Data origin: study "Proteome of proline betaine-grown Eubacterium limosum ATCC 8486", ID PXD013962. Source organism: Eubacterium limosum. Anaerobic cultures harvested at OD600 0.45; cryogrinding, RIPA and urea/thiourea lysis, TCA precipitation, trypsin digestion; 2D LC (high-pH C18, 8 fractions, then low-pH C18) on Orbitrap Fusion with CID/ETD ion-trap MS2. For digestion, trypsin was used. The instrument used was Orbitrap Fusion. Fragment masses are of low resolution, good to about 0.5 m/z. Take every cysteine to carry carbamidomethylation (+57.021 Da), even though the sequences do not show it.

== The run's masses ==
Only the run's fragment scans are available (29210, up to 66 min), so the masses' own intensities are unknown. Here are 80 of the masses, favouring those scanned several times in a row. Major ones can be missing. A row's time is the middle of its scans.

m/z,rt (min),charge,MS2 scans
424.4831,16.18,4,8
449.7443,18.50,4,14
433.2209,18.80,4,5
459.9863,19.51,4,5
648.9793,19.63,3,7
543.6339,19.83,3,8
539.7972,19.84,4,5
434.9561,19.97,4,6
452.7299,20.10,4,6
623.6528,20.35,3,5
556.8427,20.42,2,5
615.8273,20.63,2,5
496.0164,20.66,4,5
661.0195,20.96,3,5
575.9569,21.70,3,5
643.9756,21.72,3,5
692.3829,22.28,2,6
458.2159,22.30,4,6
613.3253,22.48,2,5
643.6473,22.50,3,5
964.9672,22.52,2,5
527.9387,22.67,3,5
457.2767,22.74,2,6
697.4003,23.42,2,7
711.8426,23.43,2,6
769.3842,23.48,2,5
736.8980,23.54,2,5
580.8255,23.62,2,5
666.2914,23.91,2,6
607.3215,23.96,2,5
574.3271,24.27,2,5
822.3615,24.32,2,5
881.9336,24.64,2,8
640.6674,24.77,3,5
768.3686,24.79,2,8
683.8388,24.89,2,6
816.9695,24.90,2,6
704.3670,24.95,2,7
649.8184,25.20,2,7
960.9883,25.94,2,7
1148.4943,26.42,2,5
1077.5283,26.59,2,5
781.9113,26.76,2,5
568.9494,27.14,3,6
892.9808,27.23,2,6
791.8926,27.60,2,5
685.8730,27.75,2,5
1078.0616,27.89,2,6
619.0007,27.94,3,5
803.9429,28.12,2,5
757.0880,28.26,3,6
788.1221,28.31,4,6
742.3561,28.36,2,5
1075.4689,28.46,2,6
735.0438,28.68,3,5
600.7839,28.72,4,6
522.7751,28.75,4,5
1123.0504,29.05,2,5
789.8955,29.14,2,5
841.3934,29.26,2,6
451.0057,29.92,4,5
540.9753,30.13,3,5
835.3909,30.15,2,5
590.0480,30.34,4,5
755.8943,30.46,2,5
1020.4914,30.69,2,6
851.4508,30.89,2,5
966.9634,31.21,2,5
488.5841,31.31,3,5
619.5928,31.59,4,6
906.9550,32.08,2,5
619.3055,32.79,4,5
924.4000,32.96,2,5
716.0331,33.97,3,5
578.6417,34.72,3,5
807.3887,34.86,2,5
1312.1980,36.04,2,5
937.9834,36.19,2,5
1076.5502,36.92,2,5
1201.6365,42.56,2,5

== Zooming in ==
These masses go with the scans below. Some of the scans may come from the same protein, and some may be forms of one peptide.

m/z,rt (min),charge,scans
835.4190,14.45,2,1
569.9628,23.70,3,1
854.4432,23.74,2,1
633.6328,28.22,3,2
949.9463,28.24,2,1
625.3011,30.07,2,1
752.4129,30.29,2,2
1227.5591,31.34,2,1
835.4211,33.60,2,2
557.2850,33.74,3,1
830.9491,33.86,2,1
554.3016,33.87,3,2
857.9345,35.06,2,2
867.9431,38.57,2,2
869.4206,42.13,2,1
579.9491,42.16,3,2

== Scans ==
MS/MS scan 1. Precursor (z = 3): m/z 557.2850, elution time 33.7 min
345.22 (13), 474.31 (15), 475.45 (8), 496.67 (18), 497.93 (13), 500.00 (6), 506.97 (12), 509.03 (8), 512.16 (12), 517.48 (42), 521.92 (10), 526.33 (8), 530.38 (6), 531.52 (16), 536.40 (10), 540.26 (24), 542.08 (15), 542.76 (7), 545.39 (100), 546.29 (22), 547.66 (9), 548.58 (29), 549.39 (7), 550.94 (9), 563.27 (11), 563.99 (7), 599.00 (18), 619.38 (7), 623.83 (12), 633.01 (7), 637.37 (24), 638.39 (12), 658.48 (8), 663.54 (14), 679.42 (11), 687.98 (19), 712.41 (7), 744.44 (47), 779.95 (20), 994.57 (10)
Best candidate: FFTAGLCQSIAEGLR (0.90)
Assigned peaks: 545.39 y5+, 517.48 y9++, 637.37 b6+, 546.29 y5+ M+1, 599.00 b11++, 474.31 y4+, 663.54 b12++, 497.93 b9-H2O++, 345.22 y3+, 638.39 b6+ M+1, 506.97 b9++, 563.27 b10++, 658.48 y6+, 619.38 b6-H2O+

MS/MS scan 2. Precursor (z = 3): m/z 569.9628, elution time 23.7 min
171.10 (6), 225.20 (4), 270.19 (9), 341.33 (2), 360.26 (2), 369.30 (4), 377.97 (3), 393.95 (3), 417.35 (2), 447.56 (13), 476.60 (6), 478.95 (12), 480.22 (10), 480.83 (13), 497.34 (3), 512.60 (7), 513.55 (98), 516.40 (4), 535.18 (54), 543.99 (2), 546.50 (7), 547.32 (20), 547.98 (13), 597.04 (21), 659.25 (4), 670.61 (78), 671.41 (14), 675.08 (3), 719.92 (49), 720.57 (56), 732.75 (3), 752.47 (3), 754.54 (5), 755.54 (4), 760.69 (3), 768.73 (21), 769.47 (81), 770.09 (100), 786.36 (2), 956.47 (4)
Best candidate: AVVVFVHGLCEHQGR (0.99)
Assigned peaks: 513.55 y13+++, 769.47 y13++, 670.61 y11++, 719.92 y12++, 597.04 y10++, 547.32 y9++, 447.56 y11+++, 478.95 y8++, 480.22 y4-NH3+ or y12+++, 270.19 b3+, 546.50 y14+++, 171.10 b2+, 956.47 y8+, 369.30 b4+, 516.40 b5+, 393.95 y6++, 752.47 b7+, 675.08 b12++, 497.34 y4+, 786.36 y6+, 360.26 y3+

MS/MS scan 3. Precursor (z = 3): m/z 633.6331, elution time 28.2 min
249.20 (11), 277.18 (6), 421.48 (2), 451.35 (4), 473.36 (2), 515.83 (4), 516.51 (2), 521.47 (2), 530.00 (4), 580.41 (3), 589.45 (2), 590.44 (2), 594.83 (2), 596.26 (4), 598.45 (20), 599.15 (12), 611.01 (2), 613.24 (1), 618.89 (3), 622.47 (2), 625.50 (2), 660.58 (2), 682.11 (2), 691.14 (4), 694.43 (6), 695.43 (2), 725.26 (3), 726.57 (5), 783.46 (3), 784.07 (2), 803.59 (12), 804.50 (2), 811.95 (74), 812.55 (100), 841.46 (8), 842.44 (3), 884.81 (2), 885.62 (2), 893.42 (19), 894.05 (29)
Best candidate: IYGNACHEIFNEYIR (0.99)
Assigned peaks: 811.95 y13++, 893.42 y14++, 249.20 a2+, 841.46 y6+, 277.18 b2+, 694.43 y5+, 726.57 y11++, 691.14 y10++, 530.00 b9++, 451.35 y3+, 842.44 y6+ M+1, 580.41 y4+, 783.46 y12++, 695.43 y5+ M+1

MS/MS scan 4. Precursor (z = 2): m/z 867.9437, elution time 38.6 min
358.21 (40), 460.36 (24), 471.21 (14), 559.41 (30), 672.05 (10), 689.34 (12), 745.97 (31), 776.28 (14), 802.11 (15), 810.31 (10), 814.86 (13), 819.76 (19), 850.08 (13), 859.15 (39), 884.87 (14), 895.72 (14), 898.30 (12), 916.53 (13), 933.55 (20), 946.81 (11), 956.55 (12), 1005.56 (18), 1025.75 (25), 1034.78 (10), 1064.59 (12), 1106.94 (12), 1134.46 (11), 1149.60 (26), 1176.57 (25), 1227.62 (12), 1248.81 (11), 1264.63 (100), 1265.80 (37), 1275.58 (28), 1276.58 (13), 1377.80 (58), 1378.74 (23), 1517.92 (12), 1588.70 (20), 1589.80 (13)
Best candidate: DEIIDDTNFIVELAK (0.99)
Assigned peaks: 1264.63 y11+, 1377.80 y12+, 358.21 b3+, 859.15 prec-H2O++, 1265.80 y11+ M+1, 745.97 y13++, 559.41 y5+, 1275.58 b11+, 1149.60 y10+, 1176.57 b10+, 460.36 y4+, 1378.74 y12+ M+1, 933.55 y8+, 1588.70 b14+, 471.21 b4+, 1276.58 b11+ M+1, 1589.80 b14+ M+1, 916.53 y8-NH3+ or b8+, 898.30 b8-H2O+, 689.34 y12++, 1034.78 y9+

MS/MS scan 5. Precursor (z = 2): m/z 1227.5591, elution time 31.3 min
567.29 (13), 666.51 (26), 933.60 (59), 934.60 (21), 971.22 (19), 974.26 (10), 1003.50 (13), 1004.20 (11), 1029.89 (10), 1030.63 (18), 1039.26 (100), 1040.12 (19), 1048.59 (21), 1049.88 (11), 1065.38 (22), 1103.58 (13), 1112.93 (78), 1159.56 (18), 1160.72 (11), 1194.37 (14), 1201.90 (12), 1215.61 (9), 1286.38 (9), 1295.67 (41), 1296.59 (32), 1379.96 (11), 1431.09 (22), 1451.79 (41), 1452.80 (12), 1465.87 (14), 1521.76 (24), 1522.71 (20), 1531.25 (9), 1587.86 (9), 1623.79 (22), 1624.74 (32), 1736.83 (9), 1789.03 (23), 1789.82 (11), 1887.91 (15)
Best candidate: TEFPNELGDGVCSDPAVVEAYGK (0.90)
Assigned peaks: 1039.26 y20++, 1112.93 y21++, 933.60 y9+, 1451.79 y14+, 1295.67 y12+, 1296.59 y12+ M+1, 666.51 y6+, 1521.76 b14+, 1623.79 y16+, 1048.59 y10+, 934.60 y9+ M+1, 1522.71 b14+ M+1, 1159.56 b11+, 1030.63 y10-H2O+, 1887.91 b18+, 1003.50 b9+, 567.29 y5+, 1103.58 y21-H2O++, 1452.80 y14+ M+1, 1160.72 b11+ M+1, 1736.83 y17+

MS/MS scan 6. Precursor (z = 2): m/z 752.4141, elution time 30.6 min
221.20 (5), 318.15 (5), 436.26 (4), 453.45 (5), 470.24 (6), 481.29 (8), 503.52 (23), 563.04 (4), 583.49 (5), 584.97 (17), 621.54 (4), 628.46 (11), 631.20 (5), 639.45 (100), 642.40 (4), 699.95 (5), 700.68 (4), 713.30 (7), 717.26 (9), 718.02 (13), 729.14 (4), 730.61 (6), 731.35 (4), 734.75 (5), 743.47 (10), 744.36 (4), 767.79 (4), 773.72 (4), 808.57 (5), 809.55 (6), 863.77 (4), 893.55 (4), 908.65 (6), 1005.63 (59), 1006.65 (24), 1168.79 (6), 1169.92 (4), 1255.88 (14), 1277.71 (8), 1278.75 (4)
Best candidate: TFSYPVLLLHGEK (0.99)
Assigned peaks: 1005.63 y9+, 1006.65 y9+ M+1, 503.52 y9++, 584.97 y10++, 1255.88 y11+, 628.46 y11++, 743.47 prec-H2O++, 481.29 b4-H2O+, 908.65 y8+, 1168.79 y10+, 809.55 y7+, 470.24 y4+, 808.57 b7+, 583.49 y5+, 318.15 b3-H2O+, 221.20 a2+, 1169.92 y10+ M+1, 893.55 a8+

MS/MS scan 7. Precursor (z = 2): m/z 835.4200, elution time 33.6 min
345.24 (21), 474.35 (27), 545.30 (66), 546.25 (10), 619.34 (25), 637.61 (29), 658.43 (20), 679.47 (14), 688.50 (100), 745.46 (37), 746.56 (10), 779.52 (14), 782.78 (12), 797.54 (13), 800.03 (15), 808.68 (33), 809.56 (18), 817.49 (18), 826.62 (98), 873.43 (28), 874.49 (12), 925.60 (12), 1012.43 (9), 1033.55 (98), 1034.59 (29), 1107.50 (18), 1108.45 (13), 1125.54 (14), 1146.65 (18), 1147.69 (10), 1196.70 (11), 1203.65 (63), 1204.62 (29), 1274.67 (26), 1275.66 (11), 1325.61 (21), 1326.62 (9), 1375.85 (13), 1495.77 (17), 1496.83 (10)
The same neutral mass as scan 1, in a different charge state and at about the same time. The peaks in common include scan 1's y3+, y4+, y5+ and y6+.
Best candidate: FFTAGLCQSIAEGLR (0.99)
Assigned peaks: 688.50 y13++, 826.62 prec-H2O++, 1033.55 y9+, 545.30 y5+, 1203.65 y11+, 745.46 y7+, 1204.62 y11+ M+1, 1034.59 y9+ M+1, 873.43 y8+, 474.35 y4+, 1274.67 y12+, 619.34 b6-H2O+, 1325.61 b12+, 345.24 y3+, 658.43 y6+, 1146.65 y10+, 1107.50 b10-H2O+, 1495.77 b14+, 1125.54 b10+, 679.47 y13-H2O++, 1108.45 b10-H2O+ M+1, 797.54 b7+, 1375.85 y13+, 874.49 y8+ M+1, 925.60 b8+, 1196.70 b11+, 1275.66 y12+ M+1, 746.56 y7+ M+1, 546.25 y5+ M+1, 1496.83 b14+ M+1, 1147.69 y10+ M+1, 1326.62 b12+ M+1, 1012.43 b9+

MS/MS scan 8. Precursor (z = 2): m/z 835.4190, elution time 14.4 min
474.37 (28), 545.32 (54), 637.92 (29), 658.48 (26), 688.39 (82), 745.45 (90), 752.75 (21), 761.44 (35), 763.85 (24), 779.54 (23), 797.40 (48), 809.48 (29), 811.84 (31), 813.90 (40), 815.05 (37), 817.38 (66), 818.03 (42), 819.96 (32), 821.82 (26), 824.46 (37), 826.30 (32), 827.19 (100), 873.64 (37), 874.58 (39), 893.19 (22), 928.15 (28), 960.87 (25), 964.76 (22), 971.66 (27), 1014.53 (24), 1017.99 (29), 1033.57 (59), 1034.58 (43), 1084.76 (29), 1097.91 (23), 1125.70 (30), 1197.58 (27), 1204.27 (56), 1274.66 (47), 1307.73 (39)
Same precursor as scan 7, but 19 min earlier. The peaks in common include scan 7's y4+, y5+, y6+, y7+, y8+, y9+, y12+ and y13++.
Best candidate: FFTAGLCQSIAEGLR (0.99)
Assigned peaks: 745.45 y7+, 688.39 y13++, 1033.57 y9+, 545.32 y5+, 797.40 b7+, 1274.66 y12+, 1034.58 y9+ M+1, 873.64 y8+, 826.30 prec-H2O++, 1125.70 b10+, 637.92 y12++, 474.37 y4+, 658.48 y6+

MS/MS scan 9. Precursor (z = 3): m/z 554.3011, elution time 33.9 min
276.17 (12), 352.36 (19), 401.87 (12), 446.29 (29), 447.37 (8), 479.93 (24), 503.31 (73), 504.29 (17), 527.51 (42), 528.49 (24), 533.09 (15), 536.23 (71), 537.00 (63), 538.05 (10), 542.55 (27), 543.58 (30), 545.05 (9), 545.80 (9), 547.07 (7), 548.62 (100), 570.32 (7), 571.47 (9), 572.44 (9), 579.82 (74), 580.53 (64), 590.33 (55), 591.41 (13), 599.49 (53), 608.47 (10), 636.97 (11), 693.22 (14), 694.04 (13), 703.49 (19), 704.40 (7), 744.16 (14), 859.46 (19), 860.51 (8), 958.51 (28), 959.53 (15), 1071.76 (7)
Best candidate: YPDVVDGIVLSGGLTR (0.90)
Assigned peaks: 548.62 prec-H2O+++, 579.82 b11++, 503.31 y5+, 536.23 b10++, 590.33 y6+, 599.49 b12-H2O++, 527.51 b10-H2O++, 446.29 y4+, 958.51 b9+, 479.93 b9++, 703.49 y7+, 352.36 y7++, 859.46 b8+, 504.29 y5+ M+1, 959.53 b9+ M+1, 744.16 b15++, 591.41 y6+ M+1, 401.87 y8++, 276.17 y2+, 636.97 b13++, 608.47 b12++, 860.51 b8+ M+1, 447.37 y4+ M+1, 1071.76 b10+, 704.40 y7+ M+1

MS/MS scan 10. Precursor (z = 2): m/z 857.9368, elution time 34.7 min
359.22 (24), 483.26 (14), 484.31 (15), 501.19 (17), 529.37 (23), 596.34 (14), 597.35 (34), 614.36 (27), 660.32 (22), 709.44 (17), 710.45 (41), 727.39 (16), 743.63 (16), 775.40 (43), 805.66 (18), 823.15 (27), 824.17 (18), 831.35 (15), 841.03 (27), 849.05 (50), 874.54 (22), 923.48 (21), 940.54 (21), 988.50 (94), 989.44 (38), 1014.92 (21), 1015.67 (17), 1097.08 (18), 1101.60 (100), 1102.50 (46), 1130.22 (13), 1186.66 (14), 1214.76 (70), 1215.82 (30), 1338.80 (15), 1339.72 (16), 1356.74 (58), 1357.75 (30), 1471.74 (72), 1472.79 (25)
Best candidate: DNTGLIINVDMGLDPK (0.99)
Assigned peaks: 1101.60 y10+, 988.50 y9+, 1471.74 b14+, 1214.76 y11+, 1356.74 b13+, 849.05 prec-H2O++, 1102.50 y10+ M+1, 775.40 y7+, 710.45 b7-NH3+, 989.44 y9+ M+1, 597.35 b6-NH3+, 1357.75 b13+ M+1, 1215.82 y11+ M+1, 614.36 b6+, 1472.79 b14+ M+1, 359.22 y3+, 529.37 y5+, 660.32 y6+, 874.54 y8+, 940.54 b9+, 923.48 b9-NH3+, 501.19 b5+, 709.44 b7-H2O+, 743.63 y14++, 727.39 b7+, 1339.72 b13-NH3+, 1338.80 b13-H2O+, 484.31 b5-NH3+, 1186.66 b11+, 596.34 b6-H2O+, 483.26 b5-H2O+

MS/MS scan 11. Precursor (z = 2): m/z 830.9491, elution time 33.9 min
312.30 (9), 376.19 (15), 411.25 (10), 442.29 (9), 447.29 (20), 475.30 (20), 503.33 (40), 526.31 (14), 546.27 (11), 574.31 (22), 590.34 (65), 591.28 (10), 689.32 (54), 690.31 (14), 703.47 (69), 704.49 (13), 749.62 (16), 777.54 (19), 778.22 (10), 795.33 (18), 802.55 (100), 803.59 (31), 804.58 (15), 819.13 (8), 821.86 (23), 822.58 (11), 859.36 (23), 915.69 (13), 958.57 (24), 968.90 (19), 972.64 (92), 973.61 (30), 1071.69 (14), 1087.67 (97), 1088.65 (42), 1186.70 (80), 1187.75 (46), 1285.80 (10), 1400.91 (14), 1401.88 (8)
The same neutral mass as scan 9, in a different charge state and at about the same time. The peaks in common include that scan's b8+, b9+, b10+, y5+, y6+ and y7+.
Best candidate: YPDVVDGIVLSGGLTR (0.99)
Assigned peaks: 802.55 y8+, 1087.67 y11+, 972.64 y10+, 1186.70 y12+, 703.47 y7+, 590.34 y6+, 689.32 b6+, 1187.75 y12+ M+1, 1088.65 y11+ M+1, 503.33 y5+, 803.59 y8+ M+1, 973.61 y10+ M+1, 958.57 b9+, 859.36 b8+, 821.86 prec-H2O++, 574.31 b5+, 447.29 a4+, 475.30 b4+, 749.62 y15++, 376.19 b3+, 690.31 b6+ M+1, 1071.69 b10+, 1400.91 y14+, 915.69 y9+, 704.49 y7+ M+1, 546.27 a5+, 591.28 y6+ M+1, 1285.80 y13+, 1401.88 y14+ M+1

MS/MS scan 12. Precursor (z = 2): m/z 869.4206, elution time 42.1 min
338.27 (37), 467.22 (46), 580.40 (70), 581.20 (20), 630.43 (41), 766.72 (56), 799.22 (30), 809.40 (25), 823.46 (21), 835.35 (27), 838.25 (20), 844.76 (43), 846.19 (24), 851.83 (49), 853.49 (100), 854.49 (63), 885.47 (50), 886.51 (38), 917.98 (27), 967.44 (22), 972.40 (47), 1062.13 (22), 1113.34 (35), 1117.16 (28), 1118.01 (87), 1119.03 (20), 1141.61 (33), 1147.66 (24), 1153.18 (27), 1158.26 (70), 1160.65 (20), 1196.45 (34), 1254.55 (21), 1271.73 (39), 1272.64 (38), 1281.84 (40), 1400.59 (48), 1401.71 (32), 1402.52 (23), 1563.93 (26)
Best candidate: DEVIEDALSWIEYR (0.99)
Assigned peaks: 853.49 y6+, 580.40 y4+, 854.49 y6+ M+1, 766.72 y5+, 885.47 b8+, 1400.59 b12+, 972.40 b9+, 467.22 y3+, 1281.84 y10+, 1271.73 b11+, 1272.64 b11+ M+1, 338.27 y2+, 1401.71 b12+ M+1, 835.35 y6-H2O+, 1563.93 b13+

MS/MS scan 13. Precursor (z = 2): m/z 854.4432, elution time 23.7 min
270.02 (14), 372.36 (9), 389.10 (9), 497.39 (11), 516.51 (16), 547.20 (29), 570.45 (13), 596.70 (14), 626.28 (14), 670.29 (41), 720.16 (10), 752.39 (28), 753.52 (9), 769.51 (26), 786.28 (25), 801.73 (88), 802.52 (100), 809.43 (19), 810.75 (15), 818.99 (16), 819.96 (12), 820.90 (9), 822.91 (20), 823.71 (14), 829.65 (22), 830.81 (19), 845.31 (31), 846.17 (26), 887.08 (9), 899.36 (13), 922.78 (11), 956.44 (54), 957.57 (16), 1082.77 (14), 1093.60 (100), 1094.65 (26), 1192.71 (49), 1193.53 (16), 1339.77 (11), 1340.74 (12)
Same neutral mass as scan 2, at another charge and at about the same time. Recurring here: that scan's b3+, b5+, b7+, y4+, y6+, y8+, y11++ and y12++.
Best candidate: AVVVFVHGLCEHQGR (0.99)
Assigned peaks: 1093.60 y9+, 956.44 y8+, 1192.71 y10+, 670.29 y11++, 845.31 prec-H2O++, 752.39 b7+, 1094.65 y9+ M+1, 786.28 y6+, 809.43 b8+, 1193.53 y10+ M+1, 818.99 y14++, 516.51 b5+, 957.57 y8+ M+1, 1082.77 b10+, 270.02 b3+, 626.28 y5+, 899.36 y7+, 1340.74 y11+ M+1, 1339.77 y11+, 922.78 b9+, 497.39 y4+, 720.16 y12++, 753.52 b7+ M+1

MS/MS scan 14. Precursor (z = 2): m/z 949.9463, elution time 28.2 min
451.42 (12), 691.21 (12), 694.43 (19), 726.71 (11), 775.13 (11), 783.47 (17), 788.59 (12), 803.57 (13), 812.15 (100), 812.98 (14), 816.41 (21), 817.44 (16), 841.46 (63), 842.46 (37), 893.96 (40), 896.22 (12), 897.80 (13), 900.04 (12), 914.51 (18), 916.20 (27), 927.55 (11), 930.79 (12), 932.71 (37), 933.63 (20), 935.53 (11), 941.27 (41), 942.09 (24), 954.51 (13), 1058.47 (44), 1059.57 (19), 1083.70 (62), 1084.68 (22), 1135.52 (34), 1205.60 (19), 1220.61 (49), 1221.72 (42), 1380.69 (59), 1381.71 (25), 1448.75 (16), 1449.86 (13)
The same neutral mass as scan 3, in a different charge state and at about the same time. Shared peaks include that scan's y3+, y5+, y6+, y10++, y11++, y12++ and y13++.
Best candidate: IYGNACHEIFNEYIR (0.99)
Assigned peaks: 812.15 y13++, 841.46 y6+, 1083.70 y8+, 1380.69 y10+, 1220.61 y9+, 1058.47 b9+, 1221.72 y9+ M+1, 941.27 prec-H2O++, 842.46 y6+ M+1, 1381.71 y10+ M+1, 1084.68 y8+ M+1, 816.41 b7+, 1059.57 b9+ M+1, 1205.60 b10+, 694.43 y5+, 783.47 y12++, 1448.75 b12+, 1449.86 b12+ M+1, 954.51 y7+, 691.21 y10++, 451.42 y3+, 726.71 y11++

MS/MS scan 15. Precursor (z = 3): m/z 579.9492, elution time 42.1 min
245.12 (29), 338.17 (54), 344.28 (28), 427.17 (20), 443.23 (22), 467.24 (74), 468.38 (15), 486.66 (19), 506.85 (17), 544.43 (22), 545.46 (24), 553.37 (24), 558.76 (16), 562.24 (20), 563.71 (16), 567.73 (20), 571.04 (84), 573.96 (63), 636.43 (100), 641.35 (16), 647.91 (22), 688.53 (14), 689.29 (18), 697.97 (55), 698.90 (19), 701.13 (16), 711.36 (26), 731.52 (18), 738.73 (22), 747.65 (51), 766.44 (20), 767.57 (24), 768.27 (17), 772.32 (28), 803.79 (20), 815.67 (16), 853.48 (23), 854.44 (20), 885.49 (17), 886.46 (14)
The same neutral mass as scan 12, in a different charge state and at about the same time. The peaks in common include that scan's b8+, y2+, y3+, y5+ and y6+.
Best candidate: DEVIEDALSWIEYR (0.99)
Assigned peaks: 636.43 b11++, 571.04 b10-H2O++, 467.24 y3+, 573.96 prec-H2O+++, 697.97 y11++, 338.17 y2+, 747.65 y12++, 245.12 b2+, 772.32 b7+, 344.28 b3+, 853.48 y6+, 443.23 b8++, 766.44 y5+, 885.49 b8+, 641.35 y10++, 701.13 b12++, 468.38 y3+ M+1

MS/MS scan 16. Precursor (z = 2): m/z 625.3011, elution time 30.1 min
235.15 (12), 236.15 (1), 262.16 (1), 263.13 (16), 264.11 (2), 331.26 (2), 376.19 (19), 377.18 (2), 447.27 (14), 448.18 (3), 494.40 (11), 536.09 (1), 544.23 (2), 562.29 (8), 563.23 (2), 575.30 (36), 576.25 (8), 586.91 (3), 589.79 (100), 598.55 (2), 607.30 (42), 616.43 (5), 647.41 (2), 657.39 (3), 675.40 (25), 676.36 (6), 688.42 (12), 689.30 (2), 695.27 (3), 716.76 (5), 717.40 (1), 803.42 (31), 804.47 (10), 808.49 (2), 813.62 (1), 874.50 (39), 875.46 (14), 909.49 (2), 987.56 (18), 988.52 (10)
Best candidate: DFLADIPSEDK (0.99)
Assigned peaks: 874.50 y8+, 575.30 y5+, 803.42 y7+, 675.40 b6+, 376.19 b3+, 987.56 y9+, 263.13 b2+, 447.27 b4+, 875.46 y8+ M+1, 235.15 a2+, 688.42 y6+, 494.40 y9++, 804.47 y7+ M+1, 988.52 b9+, 576.25 y5+ M+1, 562.29 b5+, 676.36 b6+ M+1, 616.43 prec-H2O++, 657.39 b6-H2O+, 448.18 b4+ M+1, 689.30 y6+ M+1, 377.18 b3+ M+1, 563.23 b5+ M+1, 262.16 y2+

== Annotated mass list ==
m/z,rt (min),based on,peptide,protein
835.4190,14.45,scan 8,FFTAGLCQSIAEGLR,Lysophospholipase (A0AAC9QQZ1)
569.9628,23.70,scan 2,AVVVFVHGLCEHQGR,Lysophospholipase (A0AAC9QQZ1)
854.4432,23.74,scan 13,AVVVFVHGLCEHQGR,Lysophospholipase (A0AAC9QQZ1)
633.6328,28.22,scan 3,IYGNACHEIFNEYIR,Lysophospholipase (A0AAC9QQZ1)
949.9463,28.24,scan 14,IYGNACHEIFNEYIR,Lysophospholipase (A0AAC9QQZ1)
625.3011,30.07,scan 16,DFLADIPSEDK,Lysophospholipase (A0AAC9QQZ1)
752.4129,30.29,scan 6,TFSYPVLLLHGEK,Lysophospholipase (A0AAC9QQZ1)
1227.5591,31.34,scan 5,TEFPNELGDGVCSDPAVVEAYGK,Lysophospholipase (A0AAC9QQZ1)
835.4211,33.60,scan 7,FFTAGLCQSIAEGLR,Lysophospholipase (A0AAC9QQZ1)
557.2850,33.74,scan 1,FFTAGLCQSIAEGLR,Lysophospholipase (A0AAC9QQZ1)
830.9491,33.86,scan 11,YPDVVDGIVLSGGLTR,Lysophospholipase (A0AAC9QQZ1)
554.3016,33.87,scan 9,YPDVVDGIVLSGGLTR,Lysophospholipase (A0AAC9QQZ1)
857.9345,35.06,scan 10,DNTGLIINVDMGLDPK,Lysophospholipase (A0AAC9QQZ1)
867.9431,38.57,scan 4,DEIIDDTNFIVELAK,Lysophospholipase (A0AAC9QQZ1)
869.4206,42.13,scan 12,DEVIEDALSWIEYR,Lysophospholipase (A0AAC9QQZ1)
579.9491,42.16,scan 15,DEVIEDALSWIEYR,Lysophospholipase (A0AAC9QQZ1)

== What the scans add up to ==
- Scans 1, 2, 3, 4, 5, 6, 7, 8, 9, 10, 11, 12, 13, 14, 15 and 16: 10 peptides of Lysophospholipase (B2M23_00475, A0AAC9QQZ1). These scans cover residues 27-41, 78-92, 119-173, 180-194, 201-213, 224-234 and 238-266 of its 268 residues.